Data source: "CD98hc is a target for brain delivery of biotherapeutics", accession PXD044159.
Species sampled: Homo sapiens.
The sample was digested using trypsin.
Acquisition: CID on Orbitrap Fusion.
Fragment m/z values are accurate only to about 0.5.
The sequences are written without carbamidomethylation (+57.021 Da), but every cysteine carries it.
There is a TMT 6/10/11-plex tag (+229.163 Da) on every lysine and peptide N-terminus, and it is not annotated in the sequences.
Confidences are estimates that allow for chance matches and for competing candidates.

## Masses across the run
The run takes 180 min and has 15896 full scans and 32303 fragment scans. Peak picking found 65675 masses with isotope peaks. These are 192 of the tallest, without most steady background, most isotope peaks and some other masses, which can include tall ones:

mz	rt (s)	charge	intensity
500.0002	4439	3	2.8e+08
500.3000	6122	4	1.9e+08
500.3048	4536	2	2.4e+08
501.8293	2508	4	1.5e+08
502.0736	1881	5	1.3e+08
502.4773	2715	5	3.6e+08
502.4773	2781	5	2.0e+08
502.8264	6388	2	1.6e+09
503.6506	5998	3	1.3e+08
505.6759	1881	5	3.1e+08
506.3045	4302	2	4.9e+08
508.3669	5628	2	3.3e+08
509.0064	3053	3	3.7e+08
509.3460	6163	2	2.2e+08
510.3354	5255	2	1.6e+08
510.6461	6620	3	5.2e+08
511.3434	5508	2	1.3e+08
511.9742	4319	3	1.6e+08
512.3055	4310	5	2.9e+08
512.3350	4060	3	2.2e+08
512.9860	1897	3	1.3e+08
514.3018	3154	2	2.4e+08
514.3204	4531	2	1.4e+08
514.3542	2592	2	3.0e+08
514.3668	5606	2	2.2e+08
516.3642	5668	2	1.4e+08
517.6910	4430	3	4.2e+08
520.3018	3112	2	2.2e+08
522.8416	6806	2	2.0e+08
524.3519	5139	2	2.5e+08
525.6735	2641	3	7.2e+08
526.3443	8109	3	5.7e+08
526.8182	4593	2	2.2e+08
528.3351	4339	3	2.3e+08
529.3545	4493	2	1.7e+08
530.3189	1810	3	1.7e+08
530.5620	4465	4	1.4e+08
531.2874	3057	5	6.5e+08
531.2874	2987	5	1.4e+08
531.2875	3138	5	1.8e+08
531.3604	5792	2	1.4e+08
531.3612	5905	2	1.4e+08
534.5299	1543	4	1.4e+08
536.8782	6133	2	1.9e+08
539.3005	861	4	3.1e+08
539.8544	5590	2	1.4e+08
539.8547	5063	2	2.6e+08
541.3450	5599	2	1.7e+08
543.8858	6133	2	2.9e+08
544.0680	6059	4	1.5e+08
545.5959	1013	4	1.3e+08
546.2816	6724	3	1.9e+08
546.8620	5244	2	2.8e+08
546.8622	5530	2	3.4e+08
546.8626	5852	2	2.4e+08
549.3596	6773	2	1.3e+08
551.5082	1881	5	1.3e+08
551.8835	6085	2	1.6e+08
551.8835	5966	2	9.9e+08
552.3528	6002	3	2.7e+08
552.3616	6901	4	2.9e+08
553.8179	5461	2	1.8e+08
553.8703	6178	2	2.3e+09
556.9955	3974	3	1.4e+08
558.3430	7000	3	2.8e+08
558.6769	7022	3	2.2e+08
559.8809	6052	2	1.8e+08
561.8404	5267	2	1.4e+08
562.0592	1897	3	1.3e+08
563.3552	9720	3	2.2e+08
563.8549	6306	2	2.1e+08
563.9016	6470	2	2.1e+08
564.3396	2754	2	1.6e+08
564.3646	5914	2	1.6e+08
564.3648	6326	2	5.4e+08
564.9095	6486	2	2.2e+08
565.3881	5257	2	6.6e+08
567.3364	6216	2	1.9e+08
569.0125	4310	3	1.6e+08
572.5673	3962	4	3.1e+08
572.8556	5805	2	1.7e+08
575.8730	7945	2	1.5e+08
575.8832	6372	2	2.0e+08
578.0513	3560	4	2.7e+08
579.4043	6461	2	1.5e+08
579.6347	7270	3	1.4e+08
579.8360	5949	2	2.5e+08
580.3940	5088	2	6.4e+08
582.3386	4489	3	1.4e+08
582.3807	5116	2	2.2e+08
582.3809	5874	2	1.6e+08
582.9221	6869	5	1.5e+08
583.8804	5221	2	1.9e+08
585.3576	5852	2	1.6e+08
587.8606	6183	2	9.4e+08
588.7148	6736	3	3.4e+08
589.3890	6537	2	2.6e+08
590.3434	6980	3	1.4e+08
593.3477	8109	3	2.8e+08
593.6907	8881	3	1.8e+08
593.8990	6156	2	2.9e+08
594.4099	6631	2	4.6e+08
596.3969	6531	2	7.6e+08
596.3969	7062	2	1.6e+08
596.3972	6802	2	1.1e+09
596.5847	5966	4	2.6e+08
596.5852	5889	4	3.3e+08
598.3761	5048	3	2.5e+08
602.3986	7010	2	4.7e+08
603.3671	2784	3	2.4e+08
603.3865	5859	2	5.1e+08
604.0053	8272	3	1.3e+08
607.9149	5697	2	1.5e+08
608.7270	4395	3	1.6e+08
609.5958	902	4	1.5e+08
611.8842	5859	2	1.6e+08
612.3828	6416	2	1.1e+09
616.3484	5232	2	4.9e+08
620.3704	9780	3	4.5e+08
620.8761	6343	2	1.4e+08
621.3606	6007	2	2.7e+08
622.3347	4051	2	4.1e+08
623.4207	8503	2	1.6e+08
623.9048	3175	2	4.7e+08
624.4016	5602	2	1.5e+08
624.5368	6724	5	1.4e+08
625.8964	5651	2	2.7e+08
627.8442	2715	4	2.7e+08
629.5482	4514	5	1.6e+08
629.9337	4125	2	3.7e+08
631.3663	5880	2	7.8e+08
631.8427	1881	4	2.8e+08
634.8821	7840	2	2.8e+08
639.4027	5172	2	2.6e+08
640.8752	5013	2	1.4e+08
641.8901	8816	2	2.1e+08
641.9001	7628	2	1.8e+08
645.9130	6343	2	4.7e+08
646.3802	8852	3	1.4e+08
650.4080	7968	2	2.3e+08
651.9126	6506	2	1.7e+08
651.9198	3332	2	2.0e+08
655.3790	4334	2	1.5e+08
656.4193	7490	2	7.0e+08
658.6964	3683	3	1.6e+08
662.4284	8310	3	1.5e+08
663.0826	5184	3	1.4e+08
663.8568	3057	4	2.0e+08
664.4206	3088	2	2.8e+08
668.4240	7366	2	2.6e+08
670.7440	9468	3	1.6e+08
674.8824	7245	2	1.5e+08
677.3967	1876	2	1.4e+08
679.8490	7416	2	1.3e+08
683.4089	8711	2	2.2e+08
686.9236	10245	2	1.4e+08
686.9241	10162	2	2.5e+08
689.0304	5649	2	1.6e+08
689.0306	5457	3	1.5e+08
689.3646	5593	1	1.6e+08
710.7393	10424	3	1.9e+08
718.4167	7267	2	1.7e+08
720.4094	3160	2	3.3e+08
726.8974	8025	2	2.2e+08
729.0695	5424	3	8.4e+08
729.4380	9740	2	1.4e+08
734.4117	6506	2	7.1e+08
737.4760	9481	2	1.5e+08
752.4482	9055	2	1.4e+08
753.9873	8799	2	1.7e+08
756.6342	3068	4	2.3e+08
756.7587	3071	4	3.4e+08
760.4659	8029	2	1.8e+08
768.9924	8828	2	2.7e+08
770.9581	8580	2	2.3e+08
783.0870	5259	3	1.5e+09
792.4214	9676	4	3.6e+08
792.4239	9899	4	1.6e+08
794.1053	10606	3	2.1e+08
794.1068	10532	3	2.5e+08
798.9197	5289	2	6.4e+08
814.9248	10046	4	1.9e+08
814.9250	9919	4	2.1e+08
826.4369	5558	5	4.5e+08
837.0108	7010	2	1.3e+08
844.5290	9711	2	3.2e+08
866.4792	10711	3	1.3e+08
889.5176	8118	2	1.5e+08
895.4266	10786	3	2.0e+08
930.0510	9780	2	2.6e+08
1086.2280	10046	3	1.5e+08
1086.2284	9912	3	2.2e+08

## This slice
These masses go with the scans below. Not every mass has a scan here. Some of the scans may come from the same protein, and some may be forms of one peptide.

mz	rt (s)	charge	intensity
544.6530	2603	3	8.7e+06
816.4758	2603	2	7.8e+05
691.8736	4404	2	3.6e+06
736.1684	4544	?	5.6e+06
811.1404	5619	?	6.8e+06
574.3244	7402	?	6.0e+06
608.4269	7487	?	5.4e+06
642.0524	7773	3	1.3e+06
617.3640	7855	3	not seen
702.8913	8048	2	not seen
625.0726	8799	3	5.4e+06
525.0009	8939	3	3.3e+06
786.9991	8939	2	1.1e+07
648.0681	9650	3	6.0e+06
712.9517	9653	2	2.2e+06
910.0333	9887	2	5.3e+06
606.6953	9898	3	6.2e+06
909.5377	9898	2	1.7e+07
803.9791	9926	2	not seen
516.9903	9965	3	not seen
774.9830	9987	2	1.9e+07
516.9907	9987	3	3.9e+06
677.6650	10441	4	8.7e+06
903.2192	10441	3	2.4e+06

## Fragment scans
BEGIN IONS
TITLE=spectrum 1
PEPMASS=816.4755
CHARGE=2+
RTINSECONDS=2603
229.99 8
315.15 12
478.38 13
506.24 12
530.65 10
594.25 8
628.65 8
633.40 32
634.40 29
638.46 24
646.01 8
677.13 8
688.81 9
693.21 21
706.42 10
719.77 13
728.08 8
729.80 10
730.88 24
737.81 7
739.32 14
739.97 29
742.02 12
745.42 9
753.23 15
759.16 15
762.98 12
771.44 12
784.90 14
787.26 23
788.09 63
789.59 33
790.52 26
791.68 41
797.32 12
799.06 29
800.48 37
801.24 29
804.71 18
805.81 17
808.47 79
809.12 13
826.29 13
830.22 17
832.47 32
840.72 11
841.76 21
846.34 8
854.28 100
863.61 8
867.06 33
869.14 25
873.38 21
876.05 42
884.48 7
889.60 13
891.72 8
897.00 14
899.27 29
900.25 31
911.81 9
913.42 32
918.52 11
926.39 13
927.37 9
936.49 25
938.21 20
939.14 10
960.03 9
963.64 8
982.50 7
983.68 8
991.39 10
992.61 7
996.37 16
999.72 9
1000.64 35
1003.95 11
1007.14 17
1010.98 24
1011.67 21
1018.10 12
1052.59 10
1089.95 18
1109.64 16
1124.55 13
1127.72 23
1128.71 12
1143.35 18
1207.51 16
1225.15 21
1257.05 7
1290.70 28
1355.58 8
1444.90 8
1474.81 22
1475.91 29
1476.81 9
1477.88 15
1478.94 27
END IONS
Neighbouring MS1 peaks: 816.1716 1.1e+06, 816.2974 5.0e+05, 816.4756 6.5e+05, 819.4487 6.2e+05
Hits:
#1 LYSIHRPCK	fairly high, 90%
Protein: Microfibrillar-associated protein 2 (MFAP2, P55001)
Fragment ions: 315.15 = a1, 478.38 = a2, 506.24 = b2, 633.40 = y3, 706.42 = b4, 789.59 = y4, 926.39 = y5, 927.37 = y5 13C, 982.50 = b6-NH3, 999.72 = b6, 1109.64 = y7-NH3

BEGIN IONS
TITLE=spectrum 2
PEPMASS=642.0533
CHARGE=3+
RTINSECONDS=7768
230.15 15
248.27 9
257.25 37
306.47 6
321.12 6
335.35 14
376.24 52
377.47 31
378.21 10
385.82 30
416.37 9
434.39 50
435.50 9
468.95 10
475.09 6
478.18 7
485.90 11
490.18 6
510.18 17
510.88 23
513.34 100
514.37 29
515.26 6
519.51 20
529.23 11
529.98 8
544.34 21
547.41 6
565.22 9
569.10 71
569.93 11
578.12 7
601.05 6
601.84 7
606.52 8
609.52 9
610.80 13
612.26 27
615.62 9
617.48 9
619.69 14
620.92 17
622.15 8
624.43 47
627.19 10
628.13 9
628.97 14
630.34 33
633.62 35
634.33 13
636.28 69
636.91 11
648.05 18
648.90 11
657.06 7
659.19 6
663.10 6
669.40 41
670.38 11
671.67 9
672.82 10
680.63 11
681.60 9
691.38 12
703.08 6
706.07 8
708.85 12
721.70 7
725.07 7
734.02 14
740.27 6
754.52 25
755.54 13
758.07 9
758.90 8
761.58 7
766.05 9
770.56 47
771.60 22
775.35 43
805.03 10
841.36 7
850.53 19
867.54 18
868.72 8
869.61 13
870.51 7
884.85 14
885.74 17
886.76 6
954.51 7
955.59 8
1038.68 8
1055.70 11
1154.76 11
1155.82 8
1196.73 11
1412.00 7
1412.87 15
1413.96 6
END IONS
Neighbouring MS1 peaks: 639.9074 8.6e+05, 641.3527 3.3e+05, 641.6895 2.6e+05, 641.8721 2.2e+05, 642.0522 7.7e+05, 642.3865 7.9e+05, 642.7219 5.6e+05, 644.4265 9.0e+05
Hits:
#1 WQPLLSTVTGVHK	high, 99%
Protein: Putative HERC2-like protein 3 (HERC2P3, Q9BVR0) (or a close relative)
Fragment ions: 257.25 = y2++, 335.35 = y4++, 376.24 = y1, 385.82 = y5++, 416.37 = b1, 434.39 = b5++, 468.95 = b6-H2O++, 485.90 = y7++, 513.34 = y2, 514.37 = y2 13C, 519.51 = b7-H2O++, 529.23 = y8++, 544.34 = b2, 569.10 = b8-H2O++, 578.12 = b8++, 612.26 = y3, 636.28 = parent-H2O+++, 648.05 = b10-H2O++, 657.06 = b10++, 669.40 = y4, 670.38 = y4 13C, 691.38 = y11++, 754.52 = b4, 755.54 = b4 13C, 766.05 = b12-H2O++, 770.56 = y5, 771.60 = y5 13C, 775.35 = b12++, 850.53 = b5-NH3, 867.54 = b5, 868.72 = b5 13C, 869.61 = y6, 870.51 = y6 13C, 954.51 = b6, 1055.70 = b7, 1154.76 = b8, 1155.82 = b8 13C

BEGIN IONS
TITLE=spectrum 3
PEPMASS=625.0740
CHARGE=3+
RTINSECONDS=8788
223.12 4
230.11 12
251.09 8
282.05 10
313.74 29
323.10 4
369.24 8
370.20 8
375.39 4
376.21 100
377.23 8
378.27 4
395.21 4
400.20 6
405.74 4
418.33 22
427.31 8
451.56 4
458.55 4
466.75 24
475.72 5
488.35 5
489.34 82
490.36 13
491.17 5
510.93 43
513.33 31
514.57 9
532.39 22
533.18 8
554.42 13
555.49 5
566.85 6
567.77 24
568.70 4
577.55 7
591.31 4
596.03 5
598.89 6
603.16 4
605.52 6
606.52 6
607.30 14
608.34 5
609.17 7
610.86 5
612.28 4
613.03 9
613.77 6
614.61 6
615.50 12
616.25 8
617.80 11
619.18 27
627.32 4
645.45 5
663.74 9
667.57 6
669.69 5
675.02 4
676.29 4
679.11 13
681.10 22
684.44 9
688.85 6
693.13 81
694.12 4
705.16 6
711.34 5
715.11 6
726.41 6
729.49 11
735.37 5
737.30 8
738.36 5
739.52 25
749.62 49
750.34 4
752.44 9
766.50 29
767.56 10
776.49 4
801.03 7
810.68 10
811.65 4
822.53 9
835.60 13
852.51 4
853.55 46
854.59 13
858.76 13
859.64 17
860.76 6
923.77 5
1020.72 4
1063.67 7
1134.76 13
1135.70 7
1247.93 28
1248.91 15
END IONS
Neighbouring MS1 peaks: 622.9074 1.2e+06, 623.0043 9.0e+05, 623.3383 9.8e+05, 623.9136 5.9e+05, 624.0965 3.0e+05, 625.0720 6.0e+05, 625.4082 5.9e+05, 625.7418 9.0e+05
Hits:
#1 GILPGVSPLALHIK	high, 99%
Protein: Inactive phospholipase C-like protein 1 (PLCL1, Q15111)
Fragment ions: 313.74 = y3++, 376.21 = y1, 377.23 = y1 13C, 400.20 = b2, 418.33 = b7-H2O++, 427.31 = b7++, 489.34 = y2, 490.36 = y2 13C, 510.93 = y7++, 513.33 = b3, 532.39 = b9++, 554.42 = y8++, 567.77 = b10++, 615.50 = b11-H2O++, 619.18 = parent-H2O+++, 667.57 = b5, 681.10 = y11++, 693.13 = b12++, 739.52 = y4, 749.62 = b13++, 766.50 = b6, 767.56 = b6 13C, 810.68 = y5, 811.65 = y5 13C, 853.55 = b7, 854.59 = b7 13C, 923.77 = y6, 1020.72 = y7, 1063.67 = b9, 1134.76 = b10, 1135.70 = b10 13C, 1247.93 = b11, 1248.91 = b11 13C

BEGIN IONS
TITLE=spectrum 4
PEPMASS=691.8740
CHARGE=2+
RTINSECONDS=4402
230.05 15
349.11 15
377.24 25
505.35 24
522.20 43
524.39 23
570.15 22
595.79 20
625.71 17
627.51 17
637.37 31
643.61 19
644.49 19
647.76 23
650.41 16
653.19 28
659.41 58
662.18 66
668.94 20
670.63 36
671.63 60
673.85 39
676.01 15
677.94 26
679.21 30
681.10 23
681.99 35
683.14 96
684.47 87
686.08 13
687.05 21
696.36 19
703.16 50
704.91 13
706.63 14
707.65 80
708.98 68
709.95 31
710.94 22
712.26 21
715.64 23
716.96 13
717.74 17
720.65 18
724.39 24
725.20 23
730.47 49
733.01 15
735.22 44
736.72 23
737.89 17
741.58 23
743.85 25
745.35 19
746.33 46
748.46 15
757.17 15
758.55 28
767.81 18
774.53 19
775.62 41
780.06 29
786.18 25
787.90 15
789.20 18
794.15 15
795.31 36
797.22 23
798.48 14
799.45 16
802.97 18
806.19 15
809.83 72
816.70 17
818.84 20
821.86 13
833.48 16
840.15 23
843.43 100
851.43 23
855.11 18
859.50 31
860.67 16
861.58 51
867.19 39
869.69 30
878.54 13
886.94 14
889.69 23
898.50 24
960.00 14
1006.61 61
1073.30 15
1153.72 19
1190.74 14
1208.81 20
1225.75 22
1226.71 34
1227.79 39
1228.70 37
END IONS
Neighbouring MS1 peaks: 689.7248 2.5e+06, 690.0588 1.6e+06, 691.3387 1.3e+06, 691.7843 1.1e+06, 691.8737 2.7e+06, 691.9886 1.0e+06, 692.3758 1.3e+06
Hits:
#1 FFLSHPSYR	medium, 80%
#2 anything else	very low, 20%
Protein: Dynamin-1 (DNM1, Q05193), if the peptide is right
Fragment ions: 377.24 = b1, 505.35 = y4-NH3, 522.20 = y4, 524.39 = b2, 637.37 = b3, 659.41 = y5, 683.14 = parent-H2O++, 746.33 = y6, 859.50 = y7, 860.67 = y7 13C, 861.58 = b5, 1006.61 = y8, 1190.74 = b8-H2O

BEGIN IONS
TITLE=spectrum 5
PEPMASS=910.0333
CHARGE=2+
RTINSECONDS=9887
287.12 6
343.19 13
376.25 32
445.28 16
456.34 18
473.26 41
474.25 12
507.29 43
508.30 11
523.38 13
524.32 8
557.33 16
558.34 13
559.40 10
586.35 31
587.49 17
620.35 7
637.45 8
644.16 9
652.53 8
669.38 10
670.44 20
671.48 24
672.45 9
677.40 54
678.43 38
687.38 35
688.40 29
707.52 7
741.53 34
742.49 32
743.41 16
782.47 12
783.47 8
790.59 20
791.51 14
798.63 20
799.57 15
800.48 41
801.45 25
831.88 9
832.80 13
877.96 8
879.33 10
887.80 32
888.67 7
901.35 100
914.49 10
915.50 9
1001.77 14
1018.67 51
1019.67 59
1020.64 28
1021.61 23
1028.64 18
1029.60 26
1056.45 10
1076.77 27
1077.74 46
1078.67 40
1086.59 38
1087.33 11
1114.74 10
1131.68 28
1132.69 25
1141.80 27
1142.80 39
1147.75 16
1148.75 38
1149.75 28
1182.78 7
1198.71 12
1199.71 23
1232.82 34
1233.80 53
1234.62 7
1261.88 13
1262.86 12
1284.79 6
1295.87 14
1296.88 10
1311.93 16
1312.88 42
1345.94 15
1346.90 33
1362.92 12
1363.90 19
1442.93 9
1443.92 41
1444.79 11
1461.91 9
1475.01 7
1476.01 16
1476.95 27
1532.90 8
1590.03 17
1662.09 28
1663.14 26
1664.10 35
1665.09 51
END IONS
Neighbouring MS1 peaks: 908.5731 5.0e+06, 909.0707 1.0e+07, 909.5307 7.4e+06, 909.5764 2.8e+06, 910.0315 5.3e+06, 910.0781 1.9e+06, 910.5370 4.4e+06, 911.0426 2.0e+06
Hits:
#1 GWLTINN[Deamidated]IGIMK	medium, 70%
#2 GWLTIN[Deamidated]NIGIMK	very low, 25%
The doubt is over which residue is modified.
Protein: Dynamin-1 (DNM1, Q05193)
Fragment ions (first sequence): 287.12 = b1, 376.25 = y1, 445.28 = a2, 473.26 = b2, 474.25 = b2 13C, 507.29 = y2, 508.30 = y2 13C, 586.35 = b3, 620.35 = y3, 669.38 = b4-H2O, 677.40 = y4, 687.38 = b4, 782.47 = b5-H2O, 790.59 = y5, 800.48 = b5, 801.45 = b5 13C, 901.35 = parent-H2O++, 914.49 = b6, 1019.67 = y7, 1020.64 = y7 13C, 1029.60 = b7, 1142.80 = b8, 1182.78 = b9-NH3, 1199.71 = b9, 1233.80 = y9, 1234.62 = y9 13C, 1284.79 = a10, 1295.87 = b10-NH3, 1296.88 = b10-NH3 13C, 1312.88 = b10, 1346.90 = y10, 1443.92 = b11, 1444.79 = b11 13C, 1532.90 = y11

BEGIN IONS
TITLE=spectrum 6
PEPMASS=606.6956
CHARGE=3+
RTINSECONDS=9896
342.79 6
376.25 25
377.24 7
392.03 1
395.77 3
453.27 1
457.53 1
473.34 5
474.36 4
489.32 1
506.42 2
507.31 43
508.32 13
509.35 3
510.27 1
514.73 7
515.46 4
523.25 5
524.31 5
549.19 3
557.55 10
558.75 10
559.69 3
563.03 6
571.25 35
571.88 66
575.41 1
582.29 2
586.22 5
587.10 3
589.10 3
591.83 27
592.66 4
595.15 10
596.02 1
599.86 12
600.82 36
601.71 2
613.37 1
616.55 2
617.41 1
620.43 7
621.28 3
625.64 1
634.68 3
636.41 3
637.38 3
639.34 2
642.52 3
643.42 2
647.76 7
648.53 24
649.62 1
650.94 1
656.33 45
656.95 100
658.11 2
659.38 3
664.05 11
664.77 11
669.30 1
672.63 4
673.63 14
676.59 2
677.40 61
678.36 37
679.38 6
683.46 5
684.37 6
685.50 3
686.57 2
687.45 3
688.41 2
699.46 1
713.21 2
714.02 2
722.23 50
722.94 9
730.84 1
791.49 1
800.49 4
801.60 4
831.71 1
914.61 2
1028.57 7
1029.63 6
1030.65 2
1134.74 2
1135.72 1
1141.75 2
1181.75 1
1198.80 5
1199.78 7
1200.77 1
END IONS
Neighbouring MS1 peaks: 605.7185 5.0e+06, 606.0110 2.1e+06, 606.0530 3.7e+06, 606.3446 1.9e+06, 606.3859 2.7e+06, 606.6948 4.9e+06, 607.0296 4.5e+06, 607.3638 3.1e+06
Hits:
#1 GWLTINNIGIMK	high, 99%
Protein: Dynamin-1 (DNM1, Q05193)
Fragment ions: 376.25 = y1, 377.24 = y1 13C, 395.77 = y5++, 473.34 = b2, 507.31 = y2, 508.32 = y2 13C, 571.25 = b8++, 599.86 = b9++, 600.82 = parent-H2O+++, 620.43 = y3, 621.28 = y3 13C, 656.33 = b10++, 673.63 = y10++, 677.40 = y4, 687.45 = b4, 688.41 = b4 13C, 722.23 = b11++, 800.49 = b5, 1028.57 = b7, 1198.80 = b9

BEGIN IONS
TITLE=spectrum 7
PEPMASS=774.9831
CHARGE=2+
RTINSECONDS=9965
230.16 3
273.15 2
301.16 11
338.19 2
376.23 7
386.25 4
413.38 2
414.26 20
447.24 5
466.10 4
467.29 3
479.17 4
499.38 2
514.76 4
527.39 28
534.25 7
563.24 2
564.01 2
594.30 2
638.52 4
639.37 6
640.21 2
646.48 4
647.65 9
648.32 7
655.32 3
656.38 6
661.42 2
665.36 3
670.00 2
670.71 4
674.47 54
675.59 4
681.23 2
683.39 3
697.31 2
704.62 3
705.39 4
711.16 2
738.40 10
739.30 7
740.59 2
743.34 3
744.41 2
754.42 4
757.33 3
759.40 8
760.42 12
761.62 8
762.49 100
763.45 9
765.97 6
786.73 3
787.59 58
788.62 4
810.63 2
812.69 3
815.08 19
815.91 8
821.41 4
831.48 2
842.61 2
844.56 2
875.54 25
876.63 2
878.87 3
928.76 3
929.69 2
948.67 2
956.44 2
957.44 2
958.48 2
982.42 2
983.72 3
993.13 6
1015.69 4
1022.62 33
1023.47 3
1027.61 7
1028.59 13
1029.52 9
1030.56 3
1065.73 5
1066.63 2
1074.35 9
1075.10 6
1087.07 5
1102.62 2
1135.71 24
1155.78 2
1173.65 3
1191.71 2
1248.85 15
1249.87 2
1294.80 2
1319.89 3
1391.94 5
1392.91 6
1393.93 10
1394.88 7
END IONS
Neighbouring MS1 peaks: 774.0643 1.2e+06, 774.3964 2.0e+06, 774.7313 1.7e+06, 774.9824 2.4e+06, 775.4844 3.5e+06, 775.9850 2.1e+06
Hits:
#1 AILFLPMSAK	high, 99%
Protein: Fibroblast growth factor 2 (FGF2, P09038)
Fragment ions: 273.15 = a1, 301.16 = b1, 376.23 = y1, 386.25 = a2, 414.26 = b2, 447.24 = y2, 499.38 = a3, 527.39 = b3, 534.25 = y3, 646.48 = a4, 648.32 = y4-NH3, 656.38 = b4-H2O, 665.36 = y4, 674.47 = b4, 675.59 = b4 13C, 762.49 = y5, 763.45 = y5 13C, 765.97 = parent-H2O++, 787.59 = b5, 788.62 = b5 13C, 875.54 = y6, 876.63 = y6 13C, 1015.69 = b7, 1022.62 = y7, 1023.47 = y7 13C, 1102.62 = b8, 1135.71 = y8, 1173.65 = b9, 1248.85 = y9, 1249.87 = y9 13C

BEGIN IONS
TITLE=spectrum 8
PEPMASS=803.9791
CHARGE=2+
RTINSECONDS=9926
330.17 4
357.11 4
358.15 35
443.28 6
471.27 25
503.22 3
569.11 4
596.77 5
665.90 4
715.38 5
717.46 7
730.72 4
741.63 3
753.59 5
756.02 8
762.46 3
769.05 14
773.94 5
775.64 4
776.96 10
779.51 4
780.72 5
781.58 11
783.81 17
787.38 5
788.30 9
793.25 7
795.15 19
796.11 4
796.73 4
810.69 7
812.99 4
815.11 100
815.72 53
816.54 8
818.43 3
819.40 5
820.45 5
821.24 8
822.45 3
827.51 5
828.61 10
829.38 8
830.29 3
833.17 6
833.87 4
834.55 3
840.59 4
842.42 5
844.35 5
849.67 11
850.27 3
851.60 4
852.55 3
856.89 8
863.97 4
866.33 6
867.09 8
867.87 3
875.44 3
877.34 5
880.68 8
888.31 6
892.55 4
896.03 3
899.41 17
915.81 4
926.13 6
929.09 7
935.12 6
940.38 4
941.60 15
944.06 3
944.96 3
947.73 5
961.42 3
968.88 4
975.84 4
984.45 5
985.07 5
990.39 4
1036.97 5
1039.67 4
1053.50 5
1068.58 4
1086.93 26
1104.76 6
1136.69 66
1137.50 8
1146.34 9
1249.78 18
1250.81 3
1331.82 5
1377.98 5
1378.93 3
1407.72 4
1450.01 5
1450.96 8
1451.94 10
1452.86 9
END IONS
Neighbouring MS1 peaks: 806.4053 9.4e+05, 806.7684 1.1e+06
Hits:
#1 QLPFLLYQVTR	high, 99%
Protein: Probable proline--tRNA ligase, mitochondrial (PARS2, Q7L3T8)
Fragment ions: 330.17 = a1, 358.15 = b1, 443.28 = a2, 471.27 = b2, 503.22 = y4, 715.38 = b4, 762.46 = y6-NH3, 779.51 = y6, 795.15 = parent-H2O++, 828.61 = b5, 892.55 = y7, 941.60 = b6, 1039.67 = y8, 1104.76 = b7, 1136.69 = y9, 1137.50 = y9 13C, 1249.78 = y10, 1250.81 = y10 13C, 1331.82 = b9

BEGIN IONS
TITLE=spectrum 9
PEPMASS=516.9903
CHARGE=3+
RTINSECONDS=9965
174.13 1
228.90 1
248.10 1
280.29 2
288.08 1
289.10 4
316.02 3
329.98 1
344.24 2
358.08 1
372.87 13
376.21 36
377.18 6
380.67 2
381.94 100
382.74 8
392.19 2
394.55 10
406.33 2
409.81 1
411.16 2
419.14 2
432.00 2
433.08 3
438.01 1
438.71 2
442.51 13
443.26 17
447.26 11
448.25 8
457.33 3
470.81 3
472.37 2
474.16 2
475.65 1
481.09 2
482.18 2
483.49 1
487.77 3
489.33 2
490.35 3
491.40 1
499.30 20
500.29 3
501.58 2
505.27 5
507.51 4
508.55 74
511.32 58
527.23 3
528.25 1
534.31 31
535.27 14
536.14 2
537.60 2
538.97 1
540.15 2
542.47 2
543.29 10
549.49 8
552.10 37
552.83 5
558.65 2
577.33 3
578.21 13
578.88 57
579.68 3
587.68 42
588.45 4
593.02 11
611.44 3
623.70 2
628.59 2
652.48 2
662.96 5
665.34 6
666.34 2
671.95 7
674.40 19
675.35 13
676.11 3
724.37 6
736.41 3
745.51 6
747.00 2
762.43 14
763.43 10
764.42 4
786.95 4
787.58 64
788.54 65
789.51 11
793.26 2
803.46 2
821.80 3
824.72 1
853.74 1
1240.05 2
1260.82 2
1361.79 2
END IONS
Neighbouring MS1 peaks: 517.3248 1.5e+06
Same neutral mass as scan 7, at another charge and at about the same time. The peaks in common include scan 7's b3, b4, b5, y1, y2, y3, y4 and y5.
Hits:
#1 AILFLPMSAK	high, 99%
Protein: Fibroblast growth factor 2 (FGF2, P09038)
Fragment ions: 372.87 = y5-H2O++, 376.21 = y1, 377.18 = y1 13C, 381.94 = y5++, 394.55 = b5++, 443.26 = b6++, 447.26 = y2, 499.30 = a3 or b7-H2O++, 508.55 = b7++, 511.32 = parent-H2O+++, 527.23 = b3, 534.31 = y3, 535.27 = y3 13C, 543.29 = b8-H2O++ or b8-NH3++, 552.10 = b8++, 578.21 = b9-H2O++, 587.68 = b9++, 665.34 = y4, 666.34 = y4 13C, 674.40 = b4, 762.43 = y5, 787.58 = b5

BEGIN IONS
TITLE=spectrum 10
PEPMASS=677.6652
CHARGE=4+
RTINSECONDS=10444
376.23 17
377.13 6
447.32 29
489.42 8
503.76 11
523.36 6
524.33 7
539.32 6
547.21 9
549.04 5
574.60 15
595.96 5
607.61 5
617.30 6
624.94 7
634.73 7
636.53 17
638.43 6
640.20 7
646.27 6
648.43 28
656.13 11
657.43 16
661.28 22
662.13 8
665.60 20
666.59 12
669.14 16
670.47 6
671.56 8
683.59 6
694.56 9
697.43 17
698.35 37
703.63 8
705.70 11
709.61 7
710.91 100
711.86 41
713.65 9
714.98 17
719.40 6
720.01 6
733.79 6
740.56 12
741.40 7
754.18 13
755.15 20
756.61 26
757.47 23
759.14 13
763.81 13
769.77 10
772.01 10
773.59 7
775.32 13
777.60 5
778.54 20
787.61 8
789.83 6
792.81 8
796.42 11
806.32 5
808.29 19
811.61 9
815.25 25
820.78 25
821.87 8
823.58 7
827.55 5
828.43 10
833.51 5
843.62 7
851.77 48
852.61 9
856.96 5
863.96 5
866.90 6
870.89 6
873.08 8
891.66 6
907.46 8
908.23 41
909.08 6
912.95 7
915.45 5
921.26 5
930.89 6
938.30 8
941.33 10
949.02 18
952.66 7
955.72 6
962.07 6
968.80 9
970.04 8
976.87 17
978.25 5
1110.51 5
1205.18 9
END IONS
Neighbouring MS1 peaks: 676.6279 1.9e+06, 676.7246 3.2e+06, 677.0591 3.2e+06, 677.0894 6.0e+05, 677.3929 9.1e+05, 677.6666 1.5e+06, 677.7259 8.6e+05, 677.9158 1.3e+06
Hits:
#1 ISNIVHISNLVRPFTLGQLK	fairly high, 90%
Protein: Apoptotic chromatin condensation inducer in the nucleus (ACIN1, Q9UKV3)
Fragment ions: 376.23 = y1, 377.13 = y1 13C, 447.32 = b6++, 489.42 = y2, 503.76 = b7++, 617.30 = y3, 657.43 = b4, 661.28 = b10++, 694.56 = y10++, 710.91 = b11++, 756.61 = b5, 787.61 = y5, 808.29 = y12++, 851.77 = y13++, 908.23 = y14++, 976.87 = y15++

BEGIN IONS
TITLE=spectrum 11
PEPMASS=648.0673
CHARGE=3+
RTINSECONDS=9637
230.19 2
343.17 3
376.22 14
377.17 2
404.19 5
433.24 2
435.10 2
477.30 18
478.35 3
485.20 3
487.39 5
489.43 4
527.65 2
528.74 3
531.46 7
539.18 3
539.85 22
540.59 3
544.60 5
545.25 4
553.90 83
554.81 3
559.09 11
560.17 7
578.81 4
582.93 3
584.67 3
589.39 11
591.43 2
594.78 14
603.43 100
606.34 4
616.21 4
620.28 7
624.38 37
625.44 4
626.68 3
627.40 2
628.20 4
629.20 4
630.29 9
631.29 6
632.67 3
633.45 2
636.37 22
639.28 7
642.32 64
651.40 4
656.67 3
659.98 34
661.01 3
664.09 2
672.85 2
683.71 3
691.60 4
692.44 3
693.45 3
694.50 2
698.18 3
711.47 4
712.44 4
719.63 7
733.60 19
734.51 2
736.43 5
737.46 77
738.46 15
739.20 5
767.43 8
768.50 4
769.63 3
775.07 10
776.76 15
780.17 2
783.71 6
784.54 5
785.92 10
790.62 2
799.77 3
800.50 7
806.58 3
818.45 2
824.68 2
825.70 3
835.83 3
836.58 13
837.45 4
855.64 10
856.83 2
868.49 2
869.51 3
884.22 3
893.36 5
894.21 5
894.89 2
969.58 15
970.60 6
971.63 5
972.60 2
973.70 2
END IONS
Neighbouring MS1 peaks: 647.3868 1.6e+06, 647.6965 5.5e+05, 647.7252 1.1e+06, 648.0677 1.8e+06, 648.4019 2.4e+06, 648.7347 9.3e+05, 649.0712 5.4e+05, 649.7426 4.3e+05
Hits:
#1 ILQSIANHVLFTK	high, 99%
Protein: Neurofibromin (NF1, P21359)
Fragment ions: 343.17 = b1, 376.22 = y1, 377.17 = y1 13C, 477.30 = y2, 478.35 = y2 13C, 553.90 = b8++, 594.78 = b9-H2O++ or b9-NH3++, 603.43 = b9++, 624.38 = y3, 625.44 = y3 13C, 636.37 = y9++, 642.32 = parent-H2O+++, 659.98 = b10++, 733.60 = b11++, 737.46 = y4, 738.46 = y4 13C, 775.07 = b12-H2O++, 836.58 = y5, 837.45 = y5 13C, 855.64 = b6, 856.83 = b6 13C, 969.58 = b7, 970.60 = b7 13C

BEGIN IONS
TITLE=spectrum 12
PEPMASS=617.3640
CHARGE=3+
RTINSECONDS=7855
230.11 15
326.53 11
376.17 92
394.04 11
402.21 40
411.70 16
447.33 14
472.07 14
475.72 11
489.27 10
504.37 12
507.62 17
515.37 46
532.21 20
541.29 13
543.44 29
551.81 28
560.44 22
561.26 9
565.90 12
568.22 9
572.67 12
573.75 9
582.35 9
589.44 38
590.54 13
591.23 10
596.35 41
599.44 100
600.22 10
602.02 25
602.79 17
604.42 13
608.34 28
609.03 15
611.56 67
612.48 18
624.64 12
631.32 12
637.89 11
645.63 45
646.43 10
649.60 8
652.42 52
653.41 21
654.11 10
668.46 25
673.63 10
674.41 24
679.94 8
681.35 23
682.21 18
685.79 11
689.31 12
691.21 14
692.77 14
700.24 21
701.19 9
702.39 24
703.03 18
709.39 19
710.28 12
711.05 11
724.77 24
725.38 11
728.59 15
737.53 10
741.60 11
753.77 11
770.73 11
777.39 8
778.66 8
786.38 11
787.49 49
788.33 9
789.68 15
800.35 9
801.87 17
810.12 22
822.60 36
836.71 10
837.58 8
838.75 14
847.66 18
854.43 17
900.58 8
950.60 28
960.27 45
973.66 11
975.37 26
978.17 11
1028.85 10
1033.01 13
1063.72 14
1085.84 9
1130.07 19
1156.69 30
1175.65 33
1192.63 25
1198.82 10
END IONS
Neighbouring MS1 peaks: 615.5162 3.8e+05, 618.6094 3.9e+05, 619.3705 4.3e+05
Hits:
#1 TSAQGILQGLHLGLGR	high, 99%
Protein: Major facilitator superfamily domain-containing protein 6 (MFSD6, Q6ZSS7)
Fragment ions: 402.21 = y4, 475.72 = y9++, 489.27 = b3, 515.37 = y5, 543.44 = b9++, 599.44 = b4-H2O or b10++, 611.56 = parent-H2O+++, 652.42 = y6, 653.41 = y6 13C, 668.46 = b11++, 674.41 = b5, 681.35 = y13++, 753.77 = b13++, 787.49 = b6, 788.33 = b6 13C, 810.12 = b14++, 822.60 = y8, 838.75 = b15++, 900.58 = b7, 950.60 = y9, 1063.72 = y10, 1198.82 = b10

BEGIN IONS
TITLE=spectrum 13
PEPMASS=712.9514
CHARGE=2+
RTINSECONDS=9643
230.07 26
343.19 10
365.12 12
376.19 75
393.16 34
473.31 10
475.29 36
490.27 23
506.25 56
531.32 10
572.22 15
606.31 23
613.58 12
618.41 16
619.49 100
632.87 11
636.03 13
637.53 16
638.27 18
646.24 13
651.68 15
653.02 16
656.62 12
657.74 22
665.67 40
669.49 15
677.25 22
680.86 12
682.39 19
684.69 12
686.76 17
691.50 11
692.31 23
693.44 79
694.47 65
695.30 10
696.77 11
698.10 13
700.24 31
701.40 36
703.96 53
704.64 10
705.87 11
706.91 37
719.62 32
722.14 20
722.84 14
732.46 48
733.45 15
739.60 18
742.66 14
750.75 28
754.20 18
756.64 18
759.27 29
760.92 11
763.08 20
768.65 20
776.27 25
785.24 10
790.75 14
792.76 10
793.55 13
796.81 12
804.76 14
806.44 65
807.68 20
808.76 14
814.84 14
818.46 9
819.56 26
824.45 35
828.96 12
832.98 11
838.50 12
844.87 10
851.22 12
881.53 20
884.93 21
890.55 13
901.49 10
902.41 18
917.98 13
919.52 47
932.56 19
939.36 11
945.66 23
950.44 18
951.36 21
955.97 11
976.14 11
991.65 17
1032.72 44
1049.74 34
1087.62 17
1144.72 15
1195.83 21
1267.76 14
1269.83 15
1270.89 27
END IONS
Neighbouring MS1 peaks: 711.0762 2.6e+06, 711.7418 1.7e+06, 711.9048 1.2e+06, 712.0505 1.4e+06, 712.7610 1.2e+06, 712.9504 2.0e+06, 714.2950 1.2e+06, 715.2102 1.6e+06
Hits:
#1 YLLLSMVK	high, 99%
Protein: Neurofibromin (NF1, P21359)
Fragment ions: 365.12 = a1, 376.19 = y1, 393.16 = b1, 475.29 = y2, 506.25 = b2, 606.31 = y3, 619.49 = b3, 693.44 = y4, 703.96 = parent-H2O++, 732.46 = b4, 733.45 = b4 13C, 806.44 = y5, 819.56 = b5, 901.49 = y6-H2O, 919.52 = y6, 932.56 = b6-H2O, 950.44 = b6, 1032.72 = y7, 1049.74 = b7

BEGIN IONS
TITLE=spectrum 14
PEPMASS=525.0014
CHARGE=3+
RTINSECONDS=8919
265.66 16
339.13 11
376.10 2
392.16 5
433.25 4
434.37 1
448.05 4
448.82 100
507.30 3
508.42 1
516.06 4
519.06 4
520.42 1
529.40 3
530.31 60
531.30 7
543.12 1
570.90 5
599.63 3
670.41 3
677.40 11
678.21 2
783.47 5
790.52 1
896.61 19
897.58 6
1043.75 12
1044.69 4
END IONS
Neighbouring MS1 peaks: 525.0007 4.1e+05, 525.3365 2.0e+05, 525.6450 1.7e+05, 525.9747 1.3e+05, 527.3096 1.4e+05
Hits:
#1 ALQQLLFPGK	high, 99%
Protein: Sodium-coupled neutral amino acid transporter 5 (SLC38A5, Q8WUX1)
Fragment ions: 265.66 = y3++, 339.13 = y4++, 392.16 = b5++, 433.25 = y2, 434.37 = y2 13C, 448.82 = b6++, 507.30 = y7-H2O++, 519.06 = parent-H2O+++, 530.31 = y3, 531.30 = y3 13C, 570.90 = b8++, 599.63 = b9++, 670.41 = b4, 677.40 = y4, 678.21 = y4 13C, 783.47 = b5, 790.52 = y5, 896.61 = b6, 897.58 = b6 13C, 1043.75 = b7, 1044.69 = b7 13C

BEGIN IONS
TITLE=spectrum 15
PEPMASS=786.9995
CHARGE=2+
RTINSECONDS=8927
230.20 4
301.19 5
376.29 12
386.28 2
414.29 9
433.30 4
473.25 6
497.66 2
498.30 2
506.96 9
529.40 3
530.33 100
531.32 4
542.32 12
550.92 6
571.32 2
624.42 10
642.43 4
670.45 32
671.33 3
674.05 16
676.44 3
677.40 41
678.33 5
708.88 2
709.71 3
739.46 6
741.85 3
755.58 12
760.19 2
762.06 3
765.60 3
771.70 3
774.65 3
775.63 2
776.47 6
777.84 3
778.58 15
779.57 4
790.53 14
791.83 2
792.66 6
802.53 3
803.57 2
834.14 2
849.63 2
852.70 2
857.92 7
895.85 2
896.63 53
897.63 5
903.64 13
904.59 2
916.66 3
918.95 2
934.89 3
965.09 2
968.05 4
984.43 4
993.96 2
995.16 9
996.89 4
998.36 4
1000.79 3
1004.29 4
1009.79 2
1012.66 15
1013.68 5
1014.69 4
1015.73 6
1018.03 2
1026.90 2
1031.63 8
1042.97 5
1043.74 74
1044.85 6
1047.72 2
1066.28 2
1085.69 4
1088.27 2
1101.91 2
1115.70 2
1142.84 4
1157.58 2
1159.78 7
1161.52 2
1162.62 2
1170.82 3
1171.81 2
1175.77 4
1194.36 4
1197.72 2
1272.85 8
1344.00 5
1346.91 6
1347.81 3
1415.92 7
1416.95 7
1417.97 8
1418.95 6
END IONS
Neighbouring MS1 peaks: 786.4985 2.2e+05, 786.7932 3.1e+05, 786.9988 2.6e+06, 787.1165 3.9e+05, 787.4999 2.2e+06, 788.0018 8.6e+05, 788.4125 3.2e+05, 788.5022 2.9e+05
Same neutral mass as scan 14, in a different charge state and at about the same time. Recurring here: that scan's b4, b6, b7, y2, y3, y4 and y5.
Hits:
#1 ALQQLLFPGK	high, 99%
Protein: Sodium-coupled neutral amino acid transporter 5 (SLC38A5, Q8WUX1)
Fragment ions: 301.19 = b1, 376.29 = y1, 386.28 = a2, 414.29 = b2, 433.30 = y2, 530.33 = y3, 531.32 = y3 13C, 542.32 = b3, 642.43 = a4, 670.45 = b4, 671.33 = b4 13C, 677.40 = y4, 678.33 = y4 13C, 755.58 = a5, 765.60 = b5-H2O, 790.53 = y5, 896.63 = b6, 897.63 = b6 13C, 903.64 = y6, 904.59 = y6 13C, 1015.73 = a7, 1031.63 = y7, 1043.74 = b7, 1044.85 = b7 13C, 1159.78 = y8, 1197.72 = b9, 1272.85 = y9

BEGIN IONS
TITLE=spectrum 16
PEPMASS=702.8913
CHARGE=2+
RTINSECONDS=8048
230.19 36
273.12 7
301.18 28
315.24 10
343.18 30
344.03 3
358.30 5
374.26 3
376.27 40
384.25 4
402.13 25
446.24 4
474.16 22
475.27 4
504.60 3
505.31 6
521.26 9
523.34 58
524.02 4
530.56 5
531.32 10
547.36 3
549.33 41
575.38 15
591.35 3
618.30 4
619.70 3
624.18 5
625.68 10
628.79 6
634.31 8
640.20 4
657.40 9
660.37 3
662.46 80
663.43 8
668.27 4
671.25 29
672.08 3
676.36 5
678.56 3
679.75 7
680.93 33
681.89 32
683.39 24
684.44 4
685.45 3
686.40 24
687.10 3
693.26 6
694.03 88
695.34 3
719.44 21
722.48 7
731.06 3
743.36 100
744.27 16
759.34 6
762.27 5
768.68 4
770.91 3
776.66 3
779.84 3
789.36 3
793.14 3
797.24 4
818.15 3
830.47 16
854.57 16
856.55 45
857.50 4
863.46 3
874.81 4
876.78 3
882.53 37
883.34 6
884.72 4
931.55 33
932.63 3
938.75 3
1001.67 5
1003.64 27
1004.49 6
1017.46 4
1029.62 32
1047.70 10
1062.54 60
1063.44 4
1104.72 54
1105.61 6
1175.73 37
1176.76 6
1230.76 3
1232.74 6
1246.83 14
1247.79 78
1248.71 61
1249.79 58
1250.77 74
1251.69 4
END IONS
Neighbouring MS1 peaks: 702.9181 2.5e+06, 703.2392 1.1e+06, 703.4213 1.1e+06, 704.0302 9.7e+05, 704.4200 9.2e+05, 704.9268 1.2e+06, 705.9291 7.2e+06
Hits:
#1 IMTFCFK	high, 99%
Protein: Neurofibromin (NF1, P21359)
Fragment ions: 315.24 = a1, 343.18 = b1, 358.30 = y1-H2O, 376.27 = y1, 446.24 = a2, 474.16 = b2, 475.27 = b2 13C, 505.31 = y2-H2O, 523.34 = y2, 547.36 = a3, 575.38 = b3, 683.39 = y3, 684.44 = y3 13C, 694.03 = parent-H2O++, 722.48 = b4, 830.47 = y4, 882.53 = b5, 883.34 = b5 13C, 931.55 = y5, 932.63 = y5 13C, 1029.62 = b6, 1062.54 = y6, 1063.44 = y6 13C

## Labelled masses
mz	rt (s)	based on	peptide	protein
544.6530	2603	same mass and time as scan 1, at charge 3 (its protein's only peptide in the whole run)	LYSIHRPCK	MFAP2 (rests on one peptide)
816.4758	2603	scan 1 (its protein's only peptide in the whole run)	LYSIHRPCK	MFAP2 (rests on one peptide)
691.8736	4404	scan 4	FFLSHPSYR (uncertain)	DNM1, if the peptide is right
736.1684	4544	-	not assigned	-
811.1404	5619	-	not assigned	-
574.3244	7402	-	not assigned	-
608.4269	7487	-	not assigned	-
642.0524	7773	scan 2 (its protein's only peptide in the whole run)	WQPLLSTVTGVHK	HERC2P3 (or a close relative) (rests on one peptide)
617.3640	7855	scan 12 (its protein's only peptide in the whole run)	TSAQGILQGLHLGLGR	MFSD6 (rests on one peptide)
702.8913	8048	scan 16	IMTFCFK	NF1
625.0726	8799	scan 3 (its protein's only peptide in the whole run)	GILPGVSPLALHIK	PLCL1 (rests on one peptide)
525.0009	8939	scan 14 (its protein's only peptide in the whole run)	ALQQLLFPGK	SLC38A5 (rests on one peptide)
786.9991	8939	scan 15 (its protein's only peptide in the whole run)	ALQQLLFPGK	SLC38A5 (rests on one peptide)
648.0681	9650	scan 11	ILQSIANHVLFTK	NF1
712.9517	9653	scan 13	YLLLSMVK	NF1
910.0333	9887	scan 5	GWLTINN[Deamidated]IGIMK (site uncertain)	DNM1
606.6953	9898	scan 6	GWLTINNIGIMK	DNM1
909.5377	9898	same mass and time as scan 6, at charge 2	GWLTINNIGIMK	DNM1
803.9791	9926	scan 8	QLPFLLYQVTR	PARS2
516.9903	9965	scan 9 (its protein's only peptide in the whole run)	AILFLPMSAK	FGF2 (rests on one peptide)
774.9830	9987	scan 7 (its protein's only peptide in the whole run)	AILFLPMSAK	FGF2 (rests on one peptide)
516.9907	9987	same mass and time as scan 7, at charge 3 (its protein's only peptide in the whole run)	AILFLPMSAK	FGF2 (rests on one peptide)
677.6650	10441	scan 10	ISNIVHISNLVRPFTLGQLK	ACIN1
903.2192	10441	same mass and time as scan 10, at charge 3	ISNIVHISNLVRPFTLGQLK	ACIN1

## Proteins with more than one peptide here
- Scans 11, 13 and 16: 3 peptides of Neurofibromin (NF1, P21359). These scans cover residues 491-498, 1284-1290 and 1445-1457 of its 2839 residues.